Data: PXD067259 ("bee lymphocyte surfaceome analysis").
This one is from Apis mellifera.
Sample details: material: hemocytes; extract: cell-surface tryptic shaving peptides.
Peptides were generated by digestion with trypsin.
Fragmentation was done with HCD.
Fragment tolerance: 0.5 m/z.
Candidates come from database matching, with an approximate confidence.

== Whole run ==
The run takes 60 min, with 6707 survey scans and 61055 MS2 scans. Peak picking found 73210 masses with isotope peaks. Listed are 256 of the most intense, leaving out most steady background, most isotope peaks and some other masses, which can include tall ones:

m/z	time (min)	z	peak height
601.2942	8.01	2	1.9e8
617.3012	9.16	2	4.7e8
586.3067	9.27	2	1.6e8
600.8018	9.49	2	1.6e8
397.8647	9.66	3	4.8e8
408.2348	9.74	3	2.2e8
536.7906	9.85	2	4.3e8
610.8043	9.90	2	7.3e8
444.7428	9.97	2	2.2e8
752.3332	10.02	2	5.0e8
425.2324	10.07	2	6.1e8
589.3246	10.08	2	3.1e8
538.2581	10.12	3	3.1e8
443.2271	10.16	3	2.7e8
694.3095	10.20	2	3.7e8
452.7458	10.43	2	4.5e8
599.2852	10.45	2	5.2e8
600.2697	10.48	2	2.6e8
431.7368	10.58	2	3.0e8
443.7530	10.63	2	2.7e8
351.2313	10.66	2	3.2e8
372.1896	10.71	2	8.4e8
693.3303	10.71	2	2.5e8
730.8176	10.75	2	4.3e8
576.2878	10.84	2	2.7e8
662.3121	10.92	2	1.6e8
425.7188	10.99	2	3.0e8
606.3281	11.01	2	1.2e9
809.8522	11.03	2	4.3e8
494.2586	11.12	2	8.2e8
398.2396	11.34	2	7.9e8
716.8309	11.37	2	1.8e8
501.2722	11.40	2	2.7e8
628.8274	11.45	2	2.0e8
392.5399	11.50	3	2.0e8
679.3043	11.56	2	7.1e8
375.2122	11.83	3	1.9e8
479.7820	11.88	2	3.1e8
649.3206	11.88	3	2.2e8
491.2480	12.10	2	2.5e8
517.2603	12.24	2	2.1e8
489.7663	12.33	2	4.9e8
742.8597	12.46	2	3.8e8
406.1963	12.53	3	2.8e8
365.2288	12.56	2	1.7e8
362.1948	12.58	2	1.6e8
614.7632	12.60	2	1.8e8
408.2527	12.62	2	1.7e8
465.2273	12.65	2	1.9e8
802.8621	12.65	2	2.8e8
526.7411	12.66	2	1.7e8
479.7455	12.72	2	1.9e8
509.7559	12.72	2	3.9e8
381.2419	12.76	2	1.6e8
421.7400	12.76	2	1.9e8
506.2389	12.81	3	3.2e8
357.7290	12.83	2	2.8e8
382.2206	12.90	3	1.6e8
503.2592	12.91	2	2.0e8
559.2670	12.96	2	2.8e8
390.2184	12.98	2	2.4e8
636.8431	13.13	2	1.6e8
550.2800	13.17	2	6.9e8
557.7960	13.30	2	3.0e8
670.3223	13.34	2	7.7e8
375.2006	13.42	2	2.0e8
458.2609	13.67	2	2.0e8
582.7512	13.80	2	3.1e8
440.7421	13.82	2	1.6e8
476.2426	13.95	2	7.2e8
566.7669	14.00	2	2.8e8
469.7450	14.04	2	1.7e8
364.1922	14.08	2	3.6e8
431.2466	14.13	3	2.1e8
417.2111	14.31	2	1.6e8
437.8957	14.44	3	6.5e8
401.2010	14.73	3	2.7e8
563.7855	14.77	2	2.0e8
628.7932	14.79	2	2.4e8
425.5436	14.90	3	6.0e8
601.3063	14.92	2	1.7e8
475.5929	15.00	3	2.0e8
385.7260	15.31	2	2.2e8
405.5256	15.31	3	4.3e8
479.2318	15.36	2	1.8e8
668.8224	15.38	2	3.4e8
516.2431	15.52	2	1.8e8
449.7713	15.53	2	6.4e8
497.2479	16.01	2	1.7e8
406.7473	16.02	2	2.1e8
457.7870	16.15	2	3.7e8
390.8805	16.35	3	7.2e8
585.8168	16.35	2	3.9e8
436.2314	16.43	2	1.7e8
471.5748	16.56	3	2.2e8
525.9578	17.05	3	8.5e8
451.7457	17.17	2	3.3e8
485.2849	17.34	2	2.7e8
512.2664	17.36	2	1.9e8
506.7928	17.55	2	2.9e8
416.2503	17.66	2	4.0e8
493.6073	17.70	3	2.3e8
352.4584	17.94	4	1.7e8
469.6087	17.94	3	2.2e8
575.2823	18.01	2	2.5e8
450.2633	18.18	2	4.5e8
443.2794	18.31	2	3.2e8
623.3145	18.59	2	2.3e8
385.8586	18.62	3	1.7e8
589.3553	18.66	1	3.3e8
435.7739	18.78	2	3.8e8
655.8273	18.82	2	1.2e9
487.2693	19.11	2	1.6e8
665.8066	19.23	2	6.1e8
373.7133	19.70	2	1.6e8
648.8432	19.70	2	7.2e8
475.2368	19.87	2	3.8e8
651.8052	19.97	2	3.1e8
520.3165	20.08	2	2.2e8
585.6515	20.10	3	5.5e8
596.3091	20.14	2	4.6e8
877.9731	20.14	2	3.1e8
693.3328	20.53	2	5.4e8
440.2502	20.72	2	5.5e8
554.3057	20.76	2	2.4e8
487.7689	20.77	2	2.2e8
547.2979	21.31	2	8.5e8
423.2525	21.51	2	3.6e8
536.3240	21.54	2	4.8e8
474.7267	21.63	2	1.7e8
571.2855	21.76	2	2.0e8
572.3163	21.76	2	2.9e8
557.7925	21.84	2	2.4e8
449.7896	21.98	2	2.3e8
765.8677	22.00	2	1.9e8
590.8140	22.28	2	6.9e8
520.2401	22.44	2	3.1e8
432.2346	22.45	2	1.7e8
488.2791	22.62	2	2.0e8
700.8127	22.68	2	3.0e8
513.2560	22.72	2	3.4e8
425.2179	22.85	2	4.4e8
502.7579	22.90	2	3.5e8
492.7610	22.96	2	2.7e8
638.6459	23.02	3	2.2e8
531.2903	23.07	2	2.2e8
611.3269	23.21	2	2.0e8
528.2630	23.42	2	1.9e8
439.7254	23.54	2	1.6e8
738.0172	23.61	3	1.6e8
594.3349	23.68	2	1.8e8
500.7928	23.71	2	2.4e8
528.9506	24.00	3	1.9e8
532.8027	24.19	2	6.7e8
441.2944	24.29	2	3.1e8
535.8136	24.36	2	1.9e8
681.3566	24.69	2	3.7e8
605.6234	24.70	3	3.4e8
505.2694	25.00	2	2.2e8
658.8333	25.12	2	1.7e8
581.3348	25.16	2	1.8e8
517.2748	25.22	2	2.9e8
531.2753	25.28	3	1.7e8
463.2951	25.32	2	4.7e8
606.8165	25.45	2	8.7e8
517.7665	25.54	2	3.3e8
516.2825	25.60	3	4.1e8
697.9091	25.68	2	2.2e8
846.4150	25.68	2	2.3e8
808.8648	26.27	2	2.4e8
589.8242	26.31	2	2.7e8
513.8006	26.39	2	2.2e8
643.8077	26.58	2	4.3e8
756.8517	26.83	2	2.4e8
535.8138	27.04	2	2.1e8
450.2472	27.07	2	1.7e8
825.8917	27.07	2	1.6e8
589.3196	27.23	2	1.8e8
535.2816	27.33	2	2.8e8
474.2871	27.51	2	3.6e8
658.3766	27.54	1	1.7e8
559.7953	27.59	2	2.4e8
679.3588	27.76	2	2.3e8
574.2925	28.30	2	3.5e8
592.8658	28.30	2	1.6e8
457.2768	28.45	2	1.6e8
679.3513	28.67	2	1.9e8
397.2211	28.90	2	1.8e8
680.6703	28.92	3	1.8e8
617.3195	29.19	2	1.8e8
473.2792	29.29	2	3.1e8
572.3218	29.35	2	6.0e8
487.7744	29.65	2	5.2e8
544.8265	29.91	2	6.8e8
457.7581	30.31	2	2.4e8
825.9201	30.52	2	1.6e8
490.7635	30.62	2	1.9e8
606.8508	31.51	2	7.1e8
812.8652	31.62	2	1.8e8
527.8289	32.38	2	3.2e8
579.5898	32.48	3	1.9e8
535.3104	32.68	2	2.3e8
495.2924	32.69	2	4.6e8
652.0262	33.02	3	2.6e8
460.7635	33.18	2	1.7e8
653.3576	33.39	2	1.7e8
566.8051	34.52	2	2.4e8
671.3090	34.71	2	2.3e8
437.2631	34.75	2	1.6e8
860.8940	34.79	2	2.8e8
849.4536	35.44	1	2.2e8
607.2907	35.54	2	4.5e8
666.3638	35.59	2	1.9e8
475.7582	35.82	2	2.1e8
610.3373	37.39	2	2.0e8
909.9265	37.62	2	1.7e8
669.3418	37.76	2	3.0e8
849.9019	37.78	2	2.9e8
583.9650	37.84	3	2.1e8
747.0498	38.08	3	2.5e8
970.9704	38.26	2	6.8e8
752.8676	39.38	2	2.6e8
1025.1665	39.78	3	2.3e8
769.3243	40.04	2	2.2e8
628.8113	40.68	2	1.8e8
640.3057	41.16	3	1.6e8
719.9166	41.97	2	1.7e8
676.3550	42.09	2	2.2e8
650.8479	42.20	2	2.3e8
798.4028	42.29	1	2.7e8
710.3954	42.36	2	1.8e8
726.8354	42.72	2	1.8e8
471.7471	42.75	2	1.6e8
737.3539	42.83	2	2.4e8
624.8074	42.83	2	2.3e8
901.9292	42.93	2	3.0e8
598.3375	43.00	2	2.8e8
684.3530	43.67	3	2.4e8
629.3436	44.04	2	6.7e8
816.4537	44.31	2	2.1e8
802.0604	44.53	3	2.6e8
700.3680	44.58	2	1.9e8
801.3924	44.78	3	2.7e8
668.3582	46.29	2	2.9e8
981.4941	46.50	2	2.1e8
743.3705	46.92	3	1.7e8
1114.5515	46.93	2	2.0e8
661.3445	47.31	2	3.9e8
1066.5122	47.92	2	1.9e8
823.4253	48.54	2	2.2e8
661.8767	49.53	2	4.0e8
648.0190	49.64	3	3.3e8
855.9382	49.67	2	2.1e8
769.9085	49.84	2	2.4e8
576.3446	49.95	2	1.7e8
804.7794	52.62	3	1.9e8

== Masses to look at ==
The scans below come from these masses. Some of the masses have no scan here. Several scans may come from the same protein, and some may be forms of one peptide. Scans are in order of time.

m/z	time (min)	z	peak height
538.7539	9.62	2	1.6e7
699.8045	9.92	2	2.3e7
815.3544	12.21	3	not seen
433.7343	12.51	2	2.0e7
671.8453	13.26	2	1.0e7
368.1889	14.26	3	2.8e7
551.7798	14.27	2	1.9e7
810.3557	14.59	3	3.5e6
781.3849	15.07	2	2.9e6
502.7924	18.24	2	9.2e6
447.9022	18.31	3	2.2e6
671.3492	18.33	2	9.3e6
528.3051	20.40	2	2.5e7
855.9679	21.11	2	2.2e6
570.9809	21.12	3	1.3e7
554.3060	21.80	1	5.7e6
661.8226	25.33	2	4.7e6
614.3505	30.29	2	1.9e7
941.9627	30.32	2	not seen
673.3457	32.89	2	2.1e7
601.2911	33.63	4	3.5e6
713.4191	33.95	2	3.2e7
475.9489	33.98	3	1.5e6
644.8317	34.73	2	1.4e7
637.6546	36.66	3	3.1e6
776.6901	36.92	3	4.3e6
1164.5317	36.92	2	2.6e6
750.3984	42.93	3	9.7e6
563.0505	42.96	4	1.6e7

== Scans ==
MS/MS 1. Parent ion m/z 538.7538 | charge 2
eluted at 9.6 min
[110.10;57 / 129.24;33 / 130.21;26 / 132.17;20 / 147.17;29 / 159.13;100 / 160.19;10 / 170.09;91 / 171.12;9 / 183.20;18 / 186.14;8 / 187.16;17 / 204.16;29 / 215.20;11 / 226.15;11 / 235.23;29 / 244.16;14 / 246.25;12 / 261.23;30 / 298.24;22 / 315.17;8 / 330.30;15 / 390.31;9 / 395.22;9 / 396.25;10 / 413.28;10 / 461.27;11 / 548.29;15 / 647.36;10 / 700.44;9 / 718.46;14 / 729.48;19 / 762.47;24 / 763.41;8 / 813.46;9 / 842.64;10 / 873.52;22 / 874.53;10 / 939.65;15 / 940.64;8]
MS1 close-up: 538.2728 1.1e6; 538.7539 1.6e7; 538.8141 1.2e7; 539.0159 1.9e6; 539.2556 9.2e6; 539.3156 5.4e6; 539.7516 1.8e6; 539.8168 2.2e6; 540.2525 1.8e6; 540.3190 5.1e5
Ranked matches: {"WQDVSAENK": 0.99}
Assignments: {"147.17": "y1", "261.23": "y2", "390.31": "y3", "461.27": "y4", "548.29": "y5", "647.36": "y6", "762.47": "y7", "315.17": "b2", "129.24": "y1-18", "244.16": "y2-17", "298.24": "b2-17", "413.28": "b3-17", "763.41": "y7 iso1"}

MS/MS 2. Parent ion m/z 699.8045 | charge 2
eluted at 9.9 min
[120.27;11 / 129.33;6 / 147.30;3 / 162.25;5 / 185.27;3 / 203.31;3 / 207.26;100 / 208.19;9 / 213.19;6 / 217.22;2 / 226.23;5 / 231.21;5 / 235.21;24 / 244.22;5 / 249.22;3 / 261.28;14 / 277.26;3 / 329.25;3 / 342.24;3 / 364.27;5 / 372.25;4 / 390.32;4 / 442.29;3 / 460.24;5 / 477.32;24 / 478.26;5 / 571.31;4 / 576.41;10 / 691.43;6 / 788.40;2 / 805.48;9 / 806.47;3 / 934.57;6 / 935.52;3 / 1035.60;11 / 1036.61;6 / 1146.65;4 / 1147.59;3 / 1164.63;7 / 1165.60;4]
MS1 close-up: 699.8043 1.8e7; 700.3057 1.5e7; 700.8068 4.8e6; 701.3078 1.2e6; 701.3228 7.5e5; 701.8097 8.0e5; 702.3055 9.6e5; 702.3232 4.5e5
Ranked matches: {"SFETENDVSENK": 0.99}
Assignments: {"147.30": "y1", "261.28": "y2", "390.32": "y3", "477.32": "y4", "576.41": "y5", "805.48": "y7", "934.57": "y8", "1035.60": "y9", "1164.63": "y10", "235.21": "b2", "364.27": "b3", "244.22": "y2-17", "372.25": "y3-18", "460.24": "y4-17", "788.40": "y7-17", "1146.65": "y10-18", "217.22": "b2-18", "207.26": "a2", "120.27": "imm. F", "478.26": "y4 iso1", "935.52": "y8 iso1", "1036.61": "y9 iso1", "1165.60": "y10 iso1"}

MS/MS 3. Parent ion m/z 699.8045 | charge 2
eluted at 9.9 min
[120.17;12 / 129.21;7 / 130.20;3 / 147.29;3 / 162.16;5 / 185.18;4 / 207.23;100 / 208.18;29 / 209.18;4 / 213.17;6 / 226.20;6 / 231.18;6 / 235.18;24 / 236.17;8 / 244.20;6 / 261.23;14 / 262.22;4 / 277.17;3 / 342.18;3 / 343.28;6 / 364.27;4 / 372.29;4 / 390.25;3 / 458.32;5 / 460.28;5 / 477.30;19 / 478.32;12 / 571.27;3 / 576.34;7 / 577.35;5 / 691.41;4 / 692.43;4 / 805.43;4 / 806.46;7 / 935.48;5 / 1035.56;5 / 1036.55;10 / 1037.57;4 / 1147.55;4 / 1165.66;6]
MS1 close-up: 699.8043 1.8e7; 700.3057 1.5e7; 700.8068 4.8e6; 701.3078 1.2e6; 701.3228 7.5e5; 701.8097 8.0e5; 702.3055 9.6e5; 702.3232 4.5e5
The same precursor as scan 2 and at about the same time. Recurring here: scan 2's b2, b3, y1, y2, y3, y4 and y9.
Ranked matches: {"SFETENDVSENK": 0.99}
Assignments: {"147.29": "y1", "261.23": "y2", "390.25": "y3", "477.30": "y4", "1035.56": "y9", "235.18": "b2", "364.27": "b3", "129.21": "y1-18", "244.20": "y2-17", "372.29": "y3-18", "460.28": "y4-17", "1147.55": "y10-17", "806.46": "b7-17", "207.23": "a2", "120.17": "imm. F"}

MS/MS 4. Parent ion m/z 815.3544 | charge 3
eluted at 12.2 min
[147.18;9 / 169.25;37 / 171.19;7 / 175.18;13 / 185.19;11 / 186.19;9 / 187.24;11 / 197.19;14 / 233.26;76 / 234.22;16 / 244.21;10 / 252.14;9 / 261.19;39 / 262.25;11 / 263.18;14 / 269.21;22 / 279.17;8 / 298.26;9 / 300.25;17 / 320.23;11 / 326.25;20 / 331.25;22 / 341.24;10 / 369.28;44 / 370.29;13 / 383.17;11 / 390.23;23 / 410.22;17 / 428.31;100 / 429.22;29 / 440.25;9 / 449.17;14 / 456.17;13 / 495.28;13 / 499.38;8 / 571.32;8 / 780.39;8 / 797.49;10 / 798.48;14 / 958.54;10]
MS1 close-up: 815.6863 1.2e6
Ranked matches: {"M[Oxidation]LEGGDDVMEHQQGSGGSNAPPSK": 0.90}
Assignments: {"147.18": "y1", "234.22": "y2", "331.25": "y3", "428.31": "y4", "499.38": "y5", "958.54": "y11", "571.32": "y17^3+", "261.19": "b2", "390.23": "b3", "233.26": "a2", "797.49": "y16-18^2+ or y9-17"}

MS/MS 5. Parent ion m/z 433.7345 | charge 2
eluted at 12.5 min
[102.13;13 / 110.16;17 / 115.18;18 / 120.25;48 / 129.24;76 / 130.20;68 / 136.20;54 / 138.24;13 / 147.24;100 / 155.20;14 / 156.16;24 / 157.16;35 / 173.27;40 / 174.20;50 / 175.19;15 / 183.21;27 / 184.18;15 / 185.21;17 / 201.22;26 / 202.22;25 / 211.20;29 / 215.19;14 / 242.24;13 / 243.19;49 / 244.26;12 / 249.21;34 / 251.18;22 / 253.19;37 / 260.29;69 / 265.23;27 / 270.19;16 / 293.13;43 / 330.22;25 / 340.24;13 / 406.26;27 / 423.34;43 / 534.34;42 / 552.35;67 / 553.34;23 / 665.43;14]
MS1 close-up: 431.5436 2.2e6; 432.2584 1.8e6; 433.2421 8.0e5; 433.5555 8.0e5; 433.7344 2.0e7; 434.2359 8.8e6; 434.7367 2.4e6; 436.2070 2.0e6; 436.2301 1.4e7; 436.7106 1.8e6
Ranked matches: {"NSIEYIK": 0.95}
Assignments: {"147.24": "y1", "260.29": "y2", "423.34": "y3", "552.35": "y4", "665.43": "y5", "129.24": "y1-18", "242.24": "y2-18", "406.26": "y3-17", "185.21": "b2-17", "174.20": "a2", "136.20": "imm. Y", "553.34": "y4 iso1"}

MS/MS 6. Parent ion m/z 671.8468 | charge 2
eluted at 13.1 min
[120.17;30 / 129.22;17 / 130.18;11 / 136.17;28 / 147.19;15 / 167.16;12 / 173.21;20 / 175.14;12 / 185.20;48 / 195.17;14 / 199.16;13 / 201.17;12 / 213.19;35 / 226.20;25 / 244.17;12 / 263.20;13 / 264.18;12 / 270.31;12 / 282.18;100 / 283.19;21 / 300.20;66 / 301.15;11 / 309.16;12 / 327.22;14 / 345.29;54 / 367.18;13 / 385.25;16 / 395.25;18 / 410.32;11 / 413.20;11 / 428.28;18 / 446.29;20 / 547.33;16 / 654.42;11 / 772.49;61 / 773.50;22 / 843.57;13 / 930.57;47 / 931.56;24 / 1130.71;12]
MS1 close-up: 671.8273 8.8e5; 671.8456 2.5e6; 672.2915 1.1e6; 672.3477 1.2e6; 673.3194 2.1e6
Ranked matches: {"DPSISAPQTTPTK": 0.99}
Assignments: {"147.19": "y1", "345.29": "y3", "446.29": "y4", "547.33": "y5", "772.49": "y7", "843.57": "y8", "930.57": "y9", "1130.71": "y11", "213.19": "b2", "300.20": "b3", "413.20": "b4", "129.22": "y1-18", "327.22": "y3-18", "428.28": "y4-18", "195.17": "b2-18", "282.18": "b3-18", "395.25": "b4-18", "185.20": "a2", "385.25": "a4", "773.50": "y7 iso1", "931.56": "y9 iso1"}

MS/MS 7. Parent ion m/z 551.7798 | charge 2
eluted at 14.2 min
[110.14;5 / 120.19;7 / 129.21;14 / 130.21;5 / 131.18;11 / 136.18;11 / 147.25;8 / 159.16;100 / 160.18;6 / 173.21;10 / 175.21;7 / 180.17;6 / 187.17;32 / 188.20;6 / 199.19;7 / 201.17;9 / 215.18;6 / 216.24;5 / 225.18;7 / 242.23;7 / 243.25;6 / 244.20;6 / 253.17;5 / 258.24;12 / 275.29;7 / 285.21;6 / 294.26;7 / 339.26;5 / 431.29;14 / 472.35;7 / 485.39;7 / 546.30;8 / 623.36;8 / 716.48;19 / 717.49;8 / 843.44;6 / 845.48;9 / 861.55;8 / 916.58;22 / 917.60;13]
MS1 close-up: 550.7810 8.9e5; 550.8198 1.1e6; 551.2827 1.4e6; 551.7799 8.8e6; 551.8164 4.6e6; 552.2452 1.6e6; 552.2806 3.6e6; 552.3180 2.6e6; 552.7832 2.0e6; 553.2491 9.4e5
Ranked matches: {"SVAEGIDHFK": 0.99}
Assignments: {"147.25": "y1", "294.26": "y2", "431.29": "y3", "546.30": "y4", "716.48": "y6", "845.48": "y7", "916.58": "y8", "187.17": "b2", "258.24": "b3", "129.21": "y1-18", "159.16": "a2", "110.14": "imm. H", "120.19": "imm. F", "717.49": "y6 iso1", "917.60": "y8 iso1"}

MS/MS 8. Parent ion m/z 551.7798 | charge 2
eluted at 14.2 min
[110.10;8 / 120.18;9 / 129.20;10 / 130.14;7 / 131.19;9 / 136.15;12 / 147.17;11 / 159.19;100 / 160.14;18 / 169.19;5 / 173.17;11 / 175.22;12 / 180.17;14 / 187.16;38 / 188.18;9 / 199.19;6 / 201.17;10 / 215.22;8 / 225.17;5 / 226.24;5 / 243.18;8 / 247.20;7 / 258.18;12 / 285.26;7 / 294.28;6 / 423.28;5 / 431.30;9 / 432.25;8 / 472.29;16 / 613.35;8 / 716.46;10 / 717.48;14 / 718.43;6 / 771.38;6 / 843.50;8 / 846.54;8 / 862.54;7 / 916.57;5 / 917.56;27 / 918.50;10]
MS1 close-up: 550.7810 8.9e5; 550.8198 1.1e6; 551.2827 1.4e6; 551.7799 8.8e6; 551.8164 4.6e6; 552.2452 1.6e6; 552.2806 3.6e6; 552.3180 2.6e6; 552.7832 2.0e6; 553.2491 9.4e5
The same precursor as scan 7 and at about the same time. Shared peaks include scan 7's b2, b3, y1, y2, y3, y6 and y8.
Ranked matches: {"SVAEGIDHFK": 0.99}
Assignments: {"147.17": "y1", "294.28": "y2", "431.30": "y3", "716.46": "y6", "423.28": "y7^2+", "916.57": "y8", "187.16": "b2", "258.18": "b3", "129.20": "y1-18", "169.19": "b2-18", "159.19": "a2", "110.10": "imm. H", "120.18": "imm. F"}

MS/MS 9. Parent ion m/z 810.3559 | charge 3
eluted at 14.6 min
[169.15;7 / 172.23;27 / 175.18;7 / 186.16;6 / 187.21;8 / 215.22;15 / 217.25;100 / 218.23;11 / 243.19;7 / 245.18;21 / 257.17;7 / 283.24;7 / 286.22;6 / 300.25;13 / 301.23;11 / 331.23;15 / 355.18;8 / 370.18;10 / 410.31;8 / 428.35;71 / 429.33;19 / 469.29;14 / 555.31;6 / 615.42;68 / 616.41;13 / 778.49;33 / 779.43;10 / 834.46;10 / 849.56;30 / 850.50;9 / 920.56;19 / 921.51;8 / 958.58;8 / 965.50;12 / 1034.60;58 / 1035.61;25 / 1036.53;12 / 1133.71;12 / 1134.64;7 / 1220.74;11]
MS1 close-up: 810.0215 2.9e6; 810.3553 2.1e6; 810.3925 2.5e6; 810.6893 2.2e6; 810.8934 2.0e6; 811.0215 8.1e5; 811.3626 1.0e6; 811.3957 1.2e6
Ranked matches: {"MLEGGDDVMEHQQGSGGSNAPPSK at M+1": 0.60}
Assignments: {"331.23": "y3", "428.35": "y4", "958.58": "y11", "245.18": "b2", "965.50": "b19^2+", "410.31": "y4-18", "217.25": "a2", "429.33": "y4 iso1"}

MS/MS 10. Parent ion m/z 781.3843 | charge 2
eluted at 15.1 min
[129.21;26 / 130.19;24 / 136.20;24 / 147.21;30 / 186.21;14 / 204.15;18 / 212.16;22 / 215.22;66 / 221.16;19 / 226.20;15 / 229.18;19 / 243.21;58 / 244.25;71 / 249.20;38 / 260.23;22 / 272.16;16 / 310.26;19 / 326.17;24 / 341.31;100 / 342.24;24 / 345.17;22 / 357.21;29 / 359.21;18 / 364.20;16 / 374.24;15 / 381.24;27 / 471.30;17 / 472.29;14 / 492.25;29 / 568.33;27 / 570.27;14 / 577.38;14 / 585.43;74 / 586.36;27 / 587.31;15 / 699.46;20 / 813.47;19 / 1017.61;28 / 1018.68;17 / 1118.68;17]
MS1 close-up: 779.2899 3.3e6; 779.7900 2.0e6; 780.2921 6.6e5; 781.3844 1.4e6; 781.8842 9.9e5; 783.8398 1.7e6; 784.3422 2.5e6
Ranked matches: {"LENSTGFNNPNNIK": 0.99}
Assignments: {"147.21": "y1", "260.23": "y2", "374.24": "y3", "585.43": "y5", "699.46": "y6", "813.47": "y7", "1017.61": "y9", "1118.68": "y10", "243.21": "b2", "357.21": "b3", "129.21": "y1-18", "471.30": "y4-17", "568.33": "y5-17", "226.20": "b2-17", "215.22": "a2", "586.36": "y5 iso1", "1018.68": "y9 iso1"}

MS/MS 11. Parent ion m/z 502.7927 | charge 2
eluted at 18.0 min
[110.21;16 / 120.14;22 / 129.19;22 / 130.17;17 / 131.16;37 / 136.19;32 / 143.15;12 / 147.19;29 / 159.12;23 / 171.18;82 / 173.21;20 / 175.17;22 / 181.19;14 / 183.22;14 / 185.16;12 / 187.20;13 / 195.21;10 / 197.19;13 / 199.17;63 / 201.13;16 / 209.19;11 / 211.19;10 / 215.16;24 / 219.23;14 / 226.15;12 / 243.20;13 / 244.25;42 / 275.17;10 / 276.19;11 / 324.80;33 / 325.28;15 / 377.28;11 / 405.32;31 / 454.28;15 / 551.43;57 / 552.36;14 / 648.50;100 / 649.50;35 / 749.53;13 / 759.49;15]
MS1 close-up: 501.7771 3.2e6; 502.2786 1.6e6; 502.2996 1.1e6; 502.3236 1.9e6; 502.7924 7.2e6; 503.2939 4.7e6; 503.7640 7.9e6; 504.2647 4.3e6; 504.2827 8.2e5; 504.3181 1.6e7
Ranked matches: {"SAPTPPPLPK": 0.99}
Assignments: {"147.19": "y1", "244.25": "y2", "551.43": "y5", "648.50": "y6", "324.80": "y6^2+", "749.53": "y7", "159.12": "b2", "129.19": "y1-18", "226.15": "y2-18", "131.16": "a2", "454.28": "b5 or y4", "552.36": "y5 iso1", "649.50": "y6 iso1"}

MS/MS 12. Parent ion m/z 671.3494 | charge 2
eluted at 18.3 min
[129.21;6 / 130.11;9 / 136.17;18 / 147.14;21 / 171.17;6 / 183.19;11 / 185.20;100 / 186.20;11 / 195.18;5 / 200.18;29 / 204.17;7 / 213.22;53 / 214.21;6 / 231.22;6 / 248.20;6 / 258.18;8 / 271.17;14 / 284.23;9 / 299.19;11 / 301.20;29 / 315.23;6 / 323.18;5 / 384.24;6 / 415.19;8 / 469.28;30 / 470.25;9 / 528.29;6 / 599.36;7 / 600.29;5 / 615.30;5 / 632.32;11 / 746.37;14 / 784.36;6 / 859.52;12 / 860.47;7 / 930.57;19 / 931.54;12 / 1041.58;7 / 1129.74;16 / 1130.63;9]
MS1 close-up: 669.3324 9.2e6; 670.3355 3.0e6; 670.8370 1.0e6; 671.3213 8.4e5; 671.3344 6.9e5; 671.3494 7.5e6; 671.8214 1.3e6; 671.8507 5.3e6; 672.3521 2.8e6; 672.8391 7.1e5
Ranked matches: {"LVAQALNYHGQQ": 0.99}
Assignments: {"147.14": "y1", "469.28": "y4", "632.32": "y5", "746.37": "y6", "859.52": "y7", "930.57": "y8", "1129.74": "y10", "213.22": "b2", "284.23": "b3", "129.21": "y1-18", "130.11": "y1-17", "258.18": "y2-17", "315.23": "y3-17", "615.30": "y5-17", "1041.58": "y9-17", "195.18": "b2-18", "185.20": "a2", "384.24": "a4", "136.17": "imm. Y", "470.25": "y4 iso1", "860.47": "y7 iso1", "931.54": "y8 iso1", "1130.63": "y10 iso1"}

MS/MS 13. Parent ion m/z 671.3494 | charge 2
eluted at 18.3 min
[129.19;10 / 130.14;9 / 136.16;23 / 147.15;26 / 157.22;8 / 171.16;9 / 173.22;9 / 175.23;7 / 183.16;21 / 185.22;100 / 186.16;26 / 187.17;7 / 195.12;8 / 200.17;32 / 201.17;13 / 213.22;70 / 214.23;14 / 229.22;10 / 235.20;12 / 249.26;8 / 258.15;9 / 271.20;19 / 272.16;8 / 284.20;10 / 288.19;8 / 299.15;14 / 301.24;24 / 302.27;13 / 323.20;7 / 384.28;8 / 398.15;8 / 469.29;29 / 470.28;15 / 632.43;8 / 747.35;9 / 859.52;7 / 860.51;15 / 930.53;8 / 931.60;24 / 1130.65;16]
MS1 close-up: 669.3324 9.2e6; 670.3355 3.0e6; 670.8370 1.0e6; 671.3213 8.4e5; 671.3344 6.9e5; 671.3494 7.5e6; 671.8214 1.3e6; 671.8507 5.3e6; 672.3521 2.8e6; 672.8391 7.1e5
The same precursor as scan 12 and at about the same time. The peaks in common include that scan's b2, b3, y1, y4, y5, y7 and y8.
Ranked matches: {"LVAQALNYHGQQ": 0.99}
Assignments: {"147.15": "y1", "469.29": "y4", "632.43": "y5", "859.52": "y7", "930.53": "y8", "213.22": "b2", "284.20": "b3", "129.19": "y1-18", "258.15": "y2-17", "195.12": "b2-18", "185.22": "a2", "384.28": "a4", "136.16": "imm. Y"}

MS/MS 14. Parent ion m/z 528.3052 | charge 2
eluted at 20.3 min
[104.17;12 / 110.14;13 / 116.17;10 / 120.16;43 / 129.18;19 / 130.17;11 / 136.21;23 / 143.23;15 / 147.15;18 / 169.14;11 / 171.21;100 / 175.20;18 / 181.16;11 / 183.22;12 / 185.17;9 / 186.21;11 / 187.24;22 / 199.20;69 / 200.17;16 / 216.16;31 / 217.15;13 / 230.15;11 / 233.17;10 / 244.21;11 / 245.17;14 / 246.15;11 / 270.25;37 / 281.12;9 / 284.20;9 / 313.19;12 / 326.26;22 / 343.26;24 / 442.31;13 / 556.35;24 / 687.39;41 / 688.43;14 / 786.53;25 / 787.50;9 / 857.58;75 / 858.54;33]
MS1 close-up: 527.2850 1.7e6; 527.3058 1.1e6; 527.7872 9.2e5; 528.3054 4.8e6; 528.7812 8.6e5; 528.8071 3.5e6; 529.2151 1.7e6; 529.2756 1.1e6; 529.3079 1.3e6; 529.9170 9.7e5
Ranked matches: {"VVAVMNVPAR": 0.99}
Assignments: {"175.20": "y1", "343.26": "y3", "442.31": "y4", "556.35": "y5", "687.39": "y6", "786.53": "y7", "857.58": "y8", "199.20": "b2", "270.25": "b3", "326.26": "y3-17", "181.16": "b2-18", "171.21": "a2", "104.17": "imm. M", "688.43": "y6 iso1", "787.50": "y7 iso1", "858.54": "y8 iso1"}

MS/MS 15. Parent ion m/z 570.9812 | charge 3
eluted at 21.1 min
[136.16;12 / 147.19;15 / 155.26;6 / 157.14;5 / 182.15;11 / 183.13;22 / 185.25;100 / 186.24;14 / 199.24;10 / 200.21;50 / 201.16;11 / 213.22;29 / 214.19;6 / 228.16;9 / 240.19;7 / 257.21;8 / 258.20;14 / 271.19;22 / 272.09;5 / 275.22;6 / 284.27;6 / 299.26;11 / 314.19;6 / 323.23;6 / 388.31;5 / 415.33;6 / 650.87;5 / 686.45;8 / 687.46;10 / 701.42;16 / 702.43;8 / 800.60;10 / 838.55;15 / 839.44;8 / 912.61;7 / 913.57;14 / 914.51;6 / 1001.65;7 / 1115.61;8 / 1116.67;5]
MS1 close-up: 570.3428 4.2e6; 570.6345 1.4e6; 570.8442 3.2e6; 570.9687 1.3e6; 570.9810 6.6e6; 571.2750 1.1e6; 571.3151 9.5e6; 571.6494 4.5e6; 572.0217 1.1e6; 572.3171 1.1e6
Against scan 12, this peptide measures about 369.24 Da heavier. The peaks in common include scan 12's b2 and b3. Moved by the same mass: scan 12's y4 to 838.55 (y7 here), y5 to 1001.65 (y8 here), y6 to 1115.61 (y9 here).
Ranked matches: {"LVAQALNYHGQQLQK": 0.99}
Assignments: {"147.19": "y1", "275.22": "y2", "388.31": "y3", "701.42": "y6", "838.55": "y7", "1001.65": "y8", "1115.61": "y9", "213.22": "b2", "284.27": "b3", "257.21": "y2-18", "258.20": "y2-17", "185.25": "a2", "136.16": "imm. Y", "702.43": "y6 iso1", "839.44": "y7 iso1", "1116.67": "y9 iso1"}

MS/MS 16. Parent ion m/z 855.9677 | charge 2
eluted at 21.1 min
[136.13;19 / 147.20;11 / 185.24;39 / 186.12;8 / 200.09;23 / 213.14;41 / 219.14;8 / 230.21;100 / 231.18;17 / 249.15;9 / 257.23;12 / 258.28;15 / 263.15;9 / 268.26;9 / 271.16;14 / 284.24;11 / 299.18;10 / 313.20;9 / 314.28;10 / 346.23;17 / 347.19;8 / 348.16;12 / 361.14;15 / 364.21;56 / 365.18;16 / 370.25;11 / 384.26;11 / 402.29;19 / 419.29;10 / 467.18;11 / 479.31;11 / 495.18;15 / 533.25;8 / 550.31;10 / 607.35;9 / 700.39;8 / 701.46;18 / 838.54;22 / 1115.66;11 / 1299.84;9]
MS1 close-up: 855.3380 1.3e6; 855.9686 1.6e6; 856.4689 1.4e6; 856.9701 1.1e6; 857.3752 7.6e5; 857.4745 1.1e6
The same neutral mass as scan 15, in a different charge state and at about the same time. The peaks in common include that scan's b2, b3, y1, y6, y7 and y9.
Ranked matches: {"LVAQALNYHGQQLQK": 0.99}
Assignments: {"147.20": "y1", "701.46": "y6", "838.54": "y7", "1115.66": "y9", "1299.84": "y11", "213.14": "b2", "284.24": "b3", "257.23": "y2-18", "258.28": "y2-17", "370.25": "y3-18", "185.24": "a2", "384.26": "a4", "136.13": "imm. Y"}

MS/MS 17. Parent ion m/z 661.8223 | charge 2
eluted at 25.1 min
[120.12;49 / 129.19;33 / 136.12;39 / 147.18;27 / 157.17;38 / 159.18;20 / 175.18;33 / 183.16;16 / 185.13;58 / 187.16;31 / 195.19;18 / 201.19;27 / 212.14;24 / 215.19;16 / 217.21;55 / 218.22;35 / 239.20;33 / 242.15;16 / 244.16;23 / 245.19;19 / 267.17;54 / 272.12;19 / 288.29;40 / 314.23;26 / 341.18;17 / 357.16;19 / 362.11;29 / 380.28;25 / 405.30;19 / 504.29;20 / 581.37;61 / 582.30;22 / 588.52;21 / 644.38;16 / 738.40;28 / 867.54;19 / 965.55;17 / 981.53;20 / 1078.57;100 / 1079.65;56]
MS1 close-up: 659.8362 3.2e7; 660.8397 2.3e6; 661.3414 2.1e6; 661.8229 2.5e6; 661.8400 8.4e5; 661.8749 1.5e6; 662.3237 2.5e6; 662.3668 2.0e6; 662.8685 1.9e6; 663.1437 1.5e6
Ranked matches: {"FPPNEYASELR": 0.99}
Assignments: {"175.18": "y1", "288.29": "y2", "504.29": "y4", "738.40": "y6", "867.54": "y7", "981.53": "y8", "1078.57": "y9", "588.52": "y10^2+", "157.17": "y1-18", "217.21": "a2", "314.23": "a3", "136.12": "imm. Y", "1079.65": "y9 iso1"}

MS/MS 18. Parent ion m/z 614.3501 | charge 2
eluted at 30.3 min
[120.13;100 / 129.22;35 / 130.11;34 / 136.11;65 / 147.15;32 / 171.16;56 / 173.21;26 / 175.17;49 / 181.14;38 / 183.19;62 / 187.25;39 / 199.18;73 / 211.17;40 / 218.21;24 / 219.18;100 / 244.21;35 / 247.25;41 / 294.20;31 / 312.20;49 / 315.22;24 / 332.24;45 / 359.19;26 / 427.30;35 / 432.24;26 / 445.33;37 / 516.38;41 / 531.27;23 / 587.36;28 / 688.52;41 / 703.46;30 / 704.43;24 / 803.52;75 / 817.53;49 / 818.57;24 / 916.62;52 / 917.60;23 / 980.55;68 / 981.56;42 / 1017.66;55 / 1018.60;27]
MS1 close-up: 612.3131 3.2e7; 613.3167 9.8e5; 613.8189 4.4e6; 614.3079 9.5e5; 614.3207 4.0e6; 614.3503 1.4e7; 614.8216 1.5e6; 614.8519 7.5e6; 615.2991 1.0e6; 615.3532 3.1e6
Ranked matches: {"LPTLDTAALNAK": 0.99}
Assignments: {"147.15": "y1", "218.21": "y2", "332.24": "y3", "445.33": "y4", "516.38": "y5", "587.36": "y6", "688.52": "y7", "803.52": "y8", "916.62": "y9", "1017.66": "y10", "211.17": "b2", "312.20": "b3", "129.22": "y1-18", "315.22": "y3-17", "427.30": "y4-18", "183.19": "a2", "294.20": "b3-18 or y6^2+", "917.60": "y9 iso1", "1018.60": "y10 iso1"}

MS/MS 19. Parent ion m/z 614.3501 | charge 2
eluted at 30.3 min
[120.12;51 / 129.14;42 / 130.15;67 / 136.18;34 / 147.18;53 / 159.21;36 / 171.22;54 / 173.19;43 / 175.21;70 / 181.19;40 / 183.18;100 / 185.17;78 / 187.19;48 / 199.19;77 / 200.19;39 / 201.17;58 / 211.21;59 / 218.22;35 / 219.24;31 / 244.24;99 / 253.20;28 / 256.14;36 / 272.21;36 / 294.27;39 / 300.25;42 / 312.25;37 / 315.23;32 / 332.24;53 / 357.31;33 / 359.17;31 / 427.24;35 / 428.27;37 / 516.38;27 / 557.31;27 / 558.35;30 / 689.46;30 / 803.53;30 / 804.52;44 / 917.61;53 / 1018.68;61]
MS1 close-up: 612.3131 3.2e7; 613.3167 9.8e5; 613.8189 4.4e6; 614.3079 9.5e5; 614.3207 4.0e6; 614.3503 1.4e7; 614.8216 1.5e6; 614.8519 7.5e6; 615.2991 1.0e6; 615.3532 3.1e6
Same precursor as scan 18 and at about the same time. Shared peaks include scan 18's b2, b3, y1, y2, y3, y5 and y8.
Ranked matches: {"LPTLDTAALNAK": 0.99}
Assignments: {"147.18": "y1", "218.22": "y2", "332.24": "y3", "516.38": "y5", "803.53": "y8", "211.21": "b2", "312.25": "b3", "129.14": "y1-18", "427.24": "y4-18", "183.18": "a2", "294.27": "b3-18 or y6^2+"}

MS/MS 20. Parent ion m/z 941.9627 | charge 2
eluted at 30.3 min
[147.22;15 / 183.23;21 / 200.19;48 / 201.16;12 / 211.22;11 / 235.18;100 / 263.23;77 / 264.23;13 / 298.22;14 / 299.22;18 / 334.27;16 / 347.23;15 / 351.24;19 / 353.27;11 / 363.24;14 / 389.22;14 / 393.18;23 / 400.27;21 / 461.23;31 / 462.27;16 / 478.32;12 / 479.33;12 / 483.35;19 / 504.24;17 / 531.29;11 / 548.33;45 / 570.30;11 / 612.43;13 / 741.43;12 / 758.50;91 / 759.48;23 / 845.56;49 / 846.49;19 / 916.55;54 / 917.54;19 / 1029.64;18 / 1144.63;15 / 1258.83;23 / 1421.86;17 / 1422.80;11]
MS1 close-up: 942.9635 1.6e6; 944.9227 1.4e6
Ranked matches: {"YVAQYNDIASPLSNAEK": 0.99}
Assignments: {"147.22": "y1", "347.23": "y3", "461.23": "y4", "548.33": "y5", "758.50": "y7", "845.56": "y8", "916.55": "y9", "1029.64": "y10", "1144.63": "y11", "1258.83": "y12", "1421.86": "y13", "263.23": "b2", "334.27": "b3", "462.27": "b4", "1422.80": "b13", "531.29": "y5-17", "741.43": "y7-17", "235.18": "a2", "759.48": "y7 iso1", "846.49": "y8 iso1", "917.54": "y9 iso1"}

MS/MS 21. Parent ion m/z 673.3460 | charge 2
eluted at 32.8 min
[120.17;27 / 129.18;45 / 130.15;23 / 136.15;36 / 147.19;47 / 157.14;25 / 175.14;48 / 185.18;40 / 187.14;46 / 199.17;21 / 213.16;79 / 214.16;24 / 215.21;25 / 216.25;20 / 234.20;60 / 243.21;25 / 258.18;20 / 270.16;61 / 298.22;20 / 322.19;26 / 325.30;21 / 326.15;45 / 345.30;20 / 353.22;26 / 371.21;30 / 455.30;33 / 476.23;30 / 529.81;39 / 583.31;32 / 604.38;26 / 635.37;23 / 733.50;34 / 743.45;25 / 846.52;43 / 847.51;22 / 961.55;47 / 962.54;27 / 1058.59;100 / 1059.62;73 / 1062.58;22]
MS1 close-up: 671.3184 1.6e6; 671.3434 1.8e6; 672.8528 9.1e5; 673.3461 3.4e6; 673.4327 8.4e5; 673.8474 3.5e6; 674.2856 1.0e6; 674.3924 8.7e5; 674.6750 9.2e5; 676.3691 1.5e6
Ranked matches: {"SSLPDLEQLESK": 0.99}
Assignments: {"147.19": "y1", "234.20": "y2", "476.23": "y4", "604.38": "y5", "733.50": "y6", "846.52": "y7", "961.55": "y8", "1058.59": "y9", "529.81": "y9^2+", "175.14": "b2", "129.18": "y1-18", "345.30": "y3-18", "157.14": "b2-18", "270.16": "b3-18", "847.51": "y7 iso1", "962.54": "y8 iso1", "1059.62": "y9 iso1"}

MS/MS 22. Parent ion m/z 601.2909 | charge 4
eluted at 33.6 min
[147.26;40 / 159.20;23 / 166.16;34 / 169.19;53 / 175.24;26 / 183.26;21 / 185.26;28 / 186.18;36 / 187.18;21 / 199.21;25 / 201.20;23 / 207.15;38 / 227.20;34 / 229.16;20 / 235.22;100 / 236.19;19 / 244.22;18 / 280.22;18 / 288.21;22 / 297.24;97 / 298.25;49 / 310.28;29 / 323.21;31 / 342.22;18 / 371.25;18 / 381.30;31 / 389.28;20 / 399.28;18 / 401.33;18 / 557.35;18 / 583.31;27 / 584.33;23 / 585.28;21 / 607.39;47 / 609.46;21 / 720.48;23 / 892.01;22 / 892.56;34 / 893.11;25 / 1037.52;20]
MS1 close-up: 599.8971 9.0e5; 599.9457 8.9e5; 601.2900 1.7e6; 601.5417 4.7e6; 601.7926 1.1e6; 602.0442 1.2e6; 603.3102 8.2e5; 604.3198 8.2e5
Ranked matches: {"EGQAPHPPMGLIHSDDLPEAYK": 0.90}
Assignments: {"147.26": "y1", "310.28": "y2", "381.30": "y3", "607.39": "y5", "720.48": "y6", "1037.52": "y9", "892.01": "y16^2+", "169.19": "b2-18", "297.24": "b3-18", "159.20": "a2"}

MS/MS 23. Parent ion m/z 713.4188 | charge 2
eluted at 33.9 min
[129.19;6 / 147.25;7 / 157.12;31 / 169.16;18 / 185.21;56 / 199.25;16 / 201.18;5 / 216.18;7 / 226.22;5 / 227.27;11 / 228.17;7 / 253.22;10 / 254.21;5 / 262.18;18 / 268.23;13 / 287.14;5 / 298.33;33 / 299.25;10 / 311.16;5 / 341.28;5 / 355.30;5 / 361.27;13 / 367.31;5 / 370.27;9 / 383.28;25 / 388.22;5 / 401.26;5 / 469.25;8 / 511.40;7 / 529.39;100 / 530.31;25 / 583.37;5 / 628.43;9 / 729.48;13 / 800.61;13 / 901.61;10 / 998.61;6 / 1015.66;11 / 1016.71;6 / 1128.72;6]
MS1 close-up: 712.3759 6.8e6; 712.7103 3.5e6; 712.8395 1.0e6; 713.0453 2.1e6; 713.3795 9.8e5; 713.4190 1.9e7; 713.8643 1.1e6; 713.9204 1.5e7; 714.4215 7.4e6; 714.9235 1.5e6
Ranked matches: {"ALILNTATVPAVDK": 0.99}
Assignments: {"147.25": "y1", "262.18": "y2", "361.27": "y3", "529.39": "y5", "628.43": "y6", "729.48": "y7", "800.61": "y8", "901.61": "y9", "1015.66": "y10", "1128.72": "y11", "185.21": "b2", "298.33": "b3", "129.19": "y1-18", "511.40": "y5-18", "998.61": "y10-17", "157.12": "a2", "383.28": "a4", "530.31": "y5 iso1", "1016.71": "y10 iso1"}

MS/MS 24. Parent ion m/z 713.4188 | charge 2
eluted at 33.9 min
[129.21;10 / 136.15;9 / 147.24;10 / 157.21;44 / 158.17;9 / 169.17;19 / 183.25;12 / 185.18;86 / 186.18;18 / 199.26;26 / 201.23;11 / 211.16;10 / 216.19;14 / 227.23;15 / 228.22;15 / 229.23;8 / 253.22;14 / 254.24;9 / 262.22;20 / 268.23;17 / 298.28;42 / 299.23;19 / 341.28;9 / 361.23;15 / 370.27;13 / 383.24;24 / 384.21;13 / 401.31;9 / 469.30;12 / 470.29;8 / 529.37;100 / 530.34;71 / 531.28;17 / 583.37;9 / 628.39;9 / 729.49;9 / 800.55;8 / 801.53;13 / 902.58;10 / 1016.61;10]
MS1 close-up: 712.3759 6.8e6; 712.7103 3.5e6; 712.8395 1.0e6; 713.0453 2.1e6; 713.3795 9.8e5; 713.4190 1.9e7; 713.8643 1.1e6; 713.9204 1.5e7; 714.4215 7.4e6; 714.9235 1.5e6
The same precursor as scan 23 and at about the same time. The peaks in common include that scan's b3, y1, y2, y3, y5, y6, y7 and y8.
Ranked matches: {"ALILNTATVPAVDK": 0.99}
Assignments: {"147.24": "y1", "262.22": "y2", "361.23": "y3", "529.37": "y5", "628.39": "y6", "729.49": "y7", "800.55": "y8", "185.18": "b2", "298.28": "b3", "129.21": "y1-18", "157.21": "a2"}

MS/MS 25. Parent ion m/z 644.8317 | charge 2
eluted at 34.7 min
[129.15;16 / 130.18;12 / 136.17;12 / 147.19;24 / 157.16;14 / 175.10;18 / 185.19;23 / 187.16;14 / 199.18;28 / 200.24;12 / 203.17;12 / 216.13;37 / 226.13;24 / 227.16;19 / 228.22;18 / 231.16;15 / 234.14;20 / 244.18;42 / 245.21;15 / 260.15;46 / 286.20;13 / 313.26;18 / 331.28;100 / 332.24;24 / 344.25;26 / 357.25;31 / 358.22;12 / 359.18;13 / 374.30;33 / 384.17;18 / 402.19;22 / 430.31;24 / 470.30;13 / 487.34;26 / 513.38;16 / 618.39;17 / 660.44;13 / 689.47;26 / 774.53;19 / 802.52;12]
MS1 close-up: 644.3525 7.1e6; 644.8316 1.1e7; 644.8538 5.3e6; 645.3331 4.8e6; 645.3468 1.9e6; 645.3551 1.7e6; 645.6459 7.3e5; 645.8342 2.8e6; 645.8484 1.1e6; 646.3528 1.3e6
Ranked matches: {"NENELAMLNLK": 0.99}
Assignments: {"147.19": "y1", "260.15": "y2", "374.30": "y3", "618.39": "y5", "689.47": "y6", "802.52": "y7", "244.18": "b2", "358.22": "b3", "129.15": "y1-18", "357.25": "y3-17", "226.13": "b2-18", "216.13": "a2", "470.30": "b4-17 or y4-17", "487.34": "y4 or b4"}

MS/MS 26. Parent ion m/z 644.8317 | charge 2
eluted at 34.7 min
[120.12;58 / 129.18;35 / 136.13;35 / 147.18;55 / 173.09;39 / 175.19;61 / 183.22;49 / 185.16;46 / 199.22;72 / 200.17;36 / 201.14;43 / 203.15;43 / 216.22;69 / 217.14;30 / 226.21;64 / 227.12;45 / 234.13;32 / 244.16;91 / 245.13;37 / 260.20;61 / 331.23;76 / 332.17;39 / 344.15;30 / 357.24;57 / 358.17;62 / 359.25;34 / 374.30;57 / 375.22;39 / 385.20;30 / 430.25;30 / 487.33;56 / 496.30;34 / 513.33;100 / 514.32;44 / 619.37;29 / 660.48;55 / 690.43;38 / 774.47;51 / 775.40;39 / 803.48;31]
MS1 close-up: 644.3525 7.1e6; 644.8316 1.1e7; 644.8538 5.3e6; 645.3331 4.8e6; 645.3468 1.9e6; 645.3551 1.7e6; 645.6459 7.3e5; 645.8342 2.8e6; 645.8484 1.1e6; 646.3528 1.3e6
Same precursor as scan 25 and at about the same time. Shared peaks include scan 25's b2, b3, y1, y2 and y3.
Ranked matches: {"NENELAMLNLK": 0.99}
Assignments: {"147.18": "y1", "260.20": "y2", "374.30": "y3", "244.16": "b2", "358.17": "b3", "129.18": "y1-18", "216.22": "a2", "487.33": "y4 or b4"}

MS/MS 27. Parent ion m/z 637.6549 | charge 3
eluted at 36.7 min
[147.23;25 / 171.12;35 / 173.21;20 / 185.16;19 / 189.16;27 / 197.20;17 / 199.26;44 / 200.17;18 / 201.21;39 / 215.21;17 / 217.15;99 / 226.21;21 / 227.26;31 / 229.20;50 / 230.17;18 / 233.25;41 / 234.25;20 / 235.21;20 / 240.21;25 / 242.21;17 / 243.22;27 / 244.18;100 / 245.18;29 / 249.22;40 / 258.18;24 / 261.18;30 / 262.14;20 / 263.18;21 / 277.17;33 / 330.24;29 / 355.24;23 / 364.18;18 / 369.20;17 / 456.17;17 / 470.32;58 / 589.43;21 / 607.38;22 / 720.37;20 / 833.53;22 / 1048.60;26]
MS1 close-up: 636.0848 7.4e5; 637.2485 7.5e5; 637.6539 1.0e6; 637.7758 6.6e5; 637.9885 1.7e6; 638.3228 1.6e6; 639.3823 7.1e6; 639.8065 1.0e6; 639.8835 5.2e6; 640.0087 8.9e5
Ranked matches: {"TDIFEQESQLIHPEPK": 0.99}
Assignments: {"147.23": "y1", "244.18": "y2", "470.32": "y4", "607.38": "y5", "720.37": "y6", "833.53": "y7", "1048.60": "y9", "217.15": "b2", "330.24": "b3", "226.21": "y2-18", "355.24": "y3-18", "189.16": "a2", "589.43": "y10^2+ or y5-18"}

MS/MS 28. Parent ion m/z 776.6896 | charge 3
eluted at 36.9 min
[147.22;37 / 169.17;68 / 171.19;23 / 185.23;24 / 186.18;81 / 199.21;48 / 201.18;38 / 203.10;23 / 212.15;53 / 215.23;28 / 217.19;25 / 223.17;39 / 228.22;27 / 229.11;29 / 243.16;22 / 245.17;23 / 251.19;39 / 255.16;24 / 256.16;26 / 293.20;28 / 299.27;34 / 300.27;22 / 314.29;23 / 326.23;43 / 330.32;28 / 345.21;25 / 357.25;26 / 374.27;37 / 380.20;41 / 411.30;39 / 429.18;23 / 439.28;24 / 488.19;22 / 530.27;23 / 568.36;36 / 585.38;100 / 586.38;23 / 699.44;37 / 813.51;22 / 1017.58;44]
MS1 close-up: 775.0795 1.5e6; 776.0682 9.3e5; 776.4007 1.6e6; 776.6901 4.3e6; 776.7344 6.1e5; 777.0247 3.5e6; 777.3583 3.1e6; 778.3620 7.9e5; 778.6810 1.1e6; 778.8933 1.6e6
Relative to scan 10, this peptide measures about 766.29 Da heavier. Recurring here: that scan's y1, y3, y5, y6, y7 and y9.
Ranked matches: {"GQSYEAMLENSTGFNNPNNIK": 0.90}
Assignments: {"147.22": "y1", "374.27": "y3", "488.19": "y4", "585.38": "y5", "293.20": "y5^2+", "699.44": "y6", "813.51": "y7", "1017.58": "y9", "186.18": "b2", "243.16": "y2-17", "357.25": "y3-17", "568.36": "y5-17", "255.16": "b3-18", "256.16": "b3-17", "245.17": "a3", "586.38": "y5 iso1"}

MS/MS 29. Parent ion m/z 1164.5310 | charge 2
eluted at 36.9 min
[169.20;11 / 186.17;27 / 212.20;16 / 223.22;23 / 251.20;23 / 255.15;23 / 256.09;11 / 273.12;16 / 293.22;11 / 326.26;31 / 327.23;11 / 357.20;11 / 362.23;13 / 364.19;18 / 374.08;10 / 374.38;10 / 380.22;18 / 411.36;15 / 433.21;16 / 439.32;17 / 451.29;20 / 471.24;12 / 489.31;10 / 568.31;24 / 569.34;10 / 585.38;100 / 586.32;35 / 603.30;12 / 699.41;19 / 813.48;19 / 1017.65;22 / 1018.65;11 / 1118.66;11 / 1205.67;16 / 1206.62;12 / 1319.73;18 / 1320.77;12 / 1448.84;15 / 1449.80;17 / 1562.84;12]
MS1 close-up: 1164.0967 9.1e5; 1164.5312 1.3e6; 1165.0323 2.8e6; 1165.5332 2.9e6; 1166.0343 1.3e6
The same neutral mass as scan 28, in a different charge state and at about the same time. Shared peaks include scan 28's b2, y3, y5, y6, y7 and y9.
Ranked matches: {"GQSYEAMLENSTGFNNPNNIK": 0.99}
Assignments: {"374.38": "y3", "585.38": "y5", "699.41": "y6", "813.48": "y7", "1017.65": "y9", "1118.66": "y10", "1205.67": "y11", "603.30": "y11^2+", "1319.73": "y12", "1448.84": "y13", "186.17": "b2", "273.12": "b3", "357.20": "y3-17", "471.24": "y4-17", "568.31": "y5-17", "169.20": "b2-17", "255.15": "b3-18", "569.34": "y5-17 iso1", "586.32": "y5 iso1", "1018.65": "y9 iso1", "1206.62": "y11 iso1", "1320.77": "y12 iso1"}

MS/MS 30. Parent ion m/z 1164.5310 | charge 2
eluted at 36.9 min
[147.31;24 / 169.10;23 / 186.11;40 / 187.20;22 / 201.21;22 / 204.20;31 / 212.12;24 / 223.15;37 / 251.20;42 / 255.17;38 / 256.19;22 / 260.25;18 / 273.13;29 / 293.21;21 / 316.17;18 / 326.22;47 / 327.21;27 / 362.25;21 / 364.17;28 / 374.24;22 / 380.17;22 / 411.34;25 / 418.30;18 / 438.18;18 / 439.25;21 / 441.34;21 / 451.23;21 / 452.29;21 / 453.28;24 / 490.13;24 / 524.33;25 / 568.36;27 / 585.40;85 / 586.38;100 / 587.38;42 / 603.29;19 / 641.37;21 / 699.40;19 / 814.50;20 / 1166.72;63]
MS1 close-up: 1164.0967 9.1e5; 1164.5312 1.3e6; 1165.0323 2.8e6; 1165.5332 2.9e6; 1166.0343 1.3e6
The same precursor as scan 29 and at about the same time. Shared peaks include scan 29's b2, b3, y3, y5, y6 and y11^2+.
Ranked matches: {"GQSYEAMLENSTGFNNPNNIK": 0.90}
Assignments: {"147.31": "y1", "260.25": "y2", "374.24": "y3", "585.40": "y5", "699.40": "y6", "603.29": "y11^2+", "186.11": "b2", "273.13": "b3", "568.36": "y5-17", "169.10": "b2-17", "255.17": "b3-18", "418.30": "b4-18"}

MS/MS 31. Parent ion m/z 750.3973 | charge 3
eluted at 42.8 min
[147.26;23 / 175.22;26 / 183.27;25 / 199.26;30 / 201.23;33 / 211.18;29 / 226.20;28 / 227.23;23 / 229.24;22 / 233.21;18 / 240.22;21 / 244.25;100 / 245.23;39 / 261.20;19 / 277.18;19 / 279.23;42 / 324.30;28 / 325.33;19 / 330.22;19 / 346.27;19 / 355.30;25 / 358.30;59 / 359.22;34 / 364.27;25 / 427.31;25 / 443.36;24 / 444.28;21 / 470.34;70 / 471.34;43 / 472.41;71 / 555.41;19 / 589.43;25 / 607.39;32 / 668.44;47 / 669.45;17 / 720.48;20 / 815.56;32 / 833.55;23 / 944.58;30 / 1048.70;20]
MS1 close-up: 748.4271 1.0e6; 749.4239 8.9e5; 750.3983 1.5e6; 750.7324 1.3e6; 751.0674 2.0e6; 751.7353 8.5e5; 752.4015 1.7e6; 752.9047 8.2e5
Relative to scan 27, this peptide measures about 338.23 Da heavier. The peaks in common include scan 27's y1, y2, y4, y5, y6, y7 and y9. Moved by the same mass: that scan's b2 to 555.41 (b5 here), b3 to 668.44 (b6 here).
Ranked matches: {"KPLTDIFEQESQLIHPEPK": 0.99}
Assignments: {"147.26": "y1", "244.25": "y2", "470.34": "y4", "607.39": "y5", "720.48": "y6", "833.55": "y7", "1048.70": "y9", "226.20": "b2", "555.41": "b5", "668.44": "b6", "815.56": "b7", "944.58": "b8", "355.30": "y3-18", "589.43": "y10^2+ or y5-18", "669.45": "b6 iso1"}

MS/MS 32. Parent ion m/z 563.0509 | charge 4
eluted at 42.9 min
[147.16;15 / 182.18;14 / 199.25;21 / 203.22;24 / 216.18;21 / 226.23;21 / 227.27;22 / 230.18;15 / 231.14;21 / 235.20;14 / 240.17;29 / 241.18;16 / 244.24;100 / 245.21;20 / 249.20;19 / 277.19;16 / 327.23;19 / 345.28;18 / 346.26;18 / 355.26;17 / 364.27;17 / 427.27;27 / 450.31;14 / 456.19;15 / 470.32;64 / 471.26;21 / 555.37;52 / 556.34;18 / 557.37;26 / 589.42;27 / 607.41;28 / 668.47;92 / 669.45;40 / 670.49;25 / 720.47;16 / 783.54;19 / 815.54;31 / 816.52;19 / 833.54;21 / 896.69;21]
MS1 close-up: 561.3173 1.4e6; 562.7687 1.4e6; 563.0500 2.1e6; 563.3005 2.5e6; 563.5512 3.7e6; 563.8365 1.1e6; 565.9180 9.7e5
The same neutral mass as scan 31, in a different charge state and at about the same time. Shared peaks include that scan's b6, b7, y1, y2, y4, y5, y6 and y7.
Ranked matches: {"KPLTDIFEQESQLIHPEPK": 0.99}
Assignments: {"147.16": "y1", "244.24": "y2", "470.32": "y4", "607.41": "y5", "720.47": "y6", "833.54": "y7", "226.23": "b2", "555.37": "b5", "668.47": "b6", "815.54": "b7", "355.26": "y3-18", "896.69": "y15-18^2+", "589.42": "y10^2+ or y5-18", "471.26": "y4 iso1", "556.34": "b5 iso1", "669.45": "b6 iso1"}

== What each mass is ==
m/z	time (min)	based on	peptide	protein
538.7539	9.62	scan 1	WQDVSAENK	Tetratricopeptide repeat protein 14 homolog isoform X1 (A0A7M7IQK5)
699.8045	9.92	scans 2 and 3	SFETENDVSENK	Tetratricopeptide repeat protein 14 homolog isoform X1 (A0A7M7IQK5)
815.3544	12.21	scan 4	M[Oxidation]LEGGDDVMEHQQGSGGSNAPPSK	Tetratricopeptide repeat protein 14 homolog isoform X1 (A0A7M7IQK5)
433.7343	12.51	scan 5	NSIEYIK	Tetratricopeptide repeat protein 14 homolog isoform X1 (A0A7M7IQK5)
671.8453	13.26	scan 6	DPSISAPQTTPTK	Tetratricopeptide repeat protein 14 homolog isoform X1 (A0A7M7IQK5)
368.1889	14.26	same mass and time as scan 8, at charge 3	SVAEGIDHFK	Tetratricopeptide repeat protein 14 homolog isoform X1 (A0A7M7IQK5)
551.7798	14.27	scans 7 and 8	SVAEGIDHFK	Tetratricopeptide repeat protein 14 homolog isoform X1 (A0A7M7IQK5)
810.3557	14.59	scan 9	MLEGGDDVMEHQQGSGGSNAPPSK at M+1 (uncertain)	Tetratricopeptide repeat protein 14 homolog isoform X1 (A0A7M7IQK5), if the peptide is right
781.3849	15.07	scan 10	LENSTGFNNPNNIK	Tetratricopeptide repeat protein 14 homolog isoform X1 (A0A7M7IQK5)
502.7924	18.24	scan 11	SAPTPPPLPK	Tetratricopeptide repeat protein 14 homolog isoform X1 (A0A7M7IQK5)
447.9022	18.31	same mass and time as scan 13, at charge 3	LVAQALNYHGQQ	Tetratricopeptide repeat protein 14 homolog isoform X1 (A0A7M7IQK5)
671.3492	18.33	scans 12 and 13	LVAQALNYHGQQ	Tetratricopeptide repeat protein 14 homolog isoform X1 (A0A7M7IQK5)
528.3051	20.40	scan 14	VVAVMNVPAR	Tetratricopeptide repeat protein 14 homolog isoform X1 (A0A7M7IQK5)
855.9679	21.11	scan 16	LVAQALNYHGQQLQK	Tetratricopeptide repeat protein 14 homolog isoform X1 (A0A7M7IQK5)
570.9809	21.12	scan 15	LVAQALNYHGQQLQK	Tetratricopeptide repeat protein 14 homolog isoform X1 (A0A7M7IQK5)
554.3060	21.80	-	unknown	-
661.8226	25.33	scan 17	FPPNEYASELR	Tetratricopeptide repeat protein 14 homolog isoform X1 (A0A7M7IQK5)
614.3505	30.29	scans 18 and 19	LPTLDTAALNAK	Tetratricopeptide repeat protein 14 homolog isoform X1 (A0A7M7IQK5)
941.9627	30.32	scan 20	YVAQYNDIASPLSNAEK	Tetratricopeptide repeat protein 14 homolog isoform X1 (A0A7M7IQK5)
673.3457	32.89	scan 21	SSLPDLEQLESK	Tetratricopeptide repeat protein 14 homolog isoform X1 (A0A7M7IQK5)
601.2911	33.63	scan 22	EGQAPHPPMGLIHSDDLPEAYK	Tetratricopeptide repeat protein 14 homolog isoform X1 (A0A7M7IQK5)
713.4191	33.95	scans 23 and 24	ALILNTATVPAVDK	Tetratricopeptide repeat protein 14 homolog isoform X1 (A0A7M7IQK5)
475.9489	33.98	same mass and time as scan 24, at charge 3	ALILNTATVPAVDK	Tetratricopeptide repeat protein 14 homolog isoform X1 (A0A7M7IQK5)
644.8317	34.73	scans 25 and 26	NENELAMLNLK	Tetratricopeptide repeat protein 14 homolog isoform X1 (A0A7M7IQK5)
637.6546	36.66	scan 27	TDIFEQESQLIHPEPK	Tetratricopeptide repeat protein 14 homolog isoform X1 (A0A7M7IQK5)
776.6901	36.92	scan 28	GQSYEAMLENSTGFNNPNNIK	Tetratricopeptide repeat protein 14 homolog isoform X1 (A0A7M7IQK5)
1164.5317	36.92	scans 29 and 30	GQSYEAMLENSTGFNNPNNIK	Tetratricopeptide repeat protein 14 homolog isoform X1 (A0A7M7IQK5)
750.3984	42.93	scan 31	KPLTDIFEQESQLIHPEPK	Tetratricopeptide repeat protein 14 homolog isoform X1 (A0A7M7IQK5)
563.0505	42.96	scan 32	KPLTDIFEQESQLIHPEPK	Tetratricopeptide repeat protein 14 homolog isoform X1 (A0A7M7IQK5)

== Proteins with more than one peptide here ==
- Scans 1, 2, 3, 4, 5, 6, 7, 8, 10, 11, 12, 13, 14, 15, 16, 17, 18, 19, 20, 21, 22, 23, 24, 25, 26, 27, 28, 29, 30, 31 and 32: 21 peptides of Tetratricopeptide repeat protein 14 homolog isoform X1 (LOC726093, A0A7M7IQK5). These scans cover residues 8-22, 29-39, 163-176, 203-234, 241-261, 284-294, 305-314, 415-421, 437-448, 653-664, 682-698, 753-783, 800-808, 859-868, 887-899 and 1181-1204 of its 1273 residues. Scan 9 may belong here too.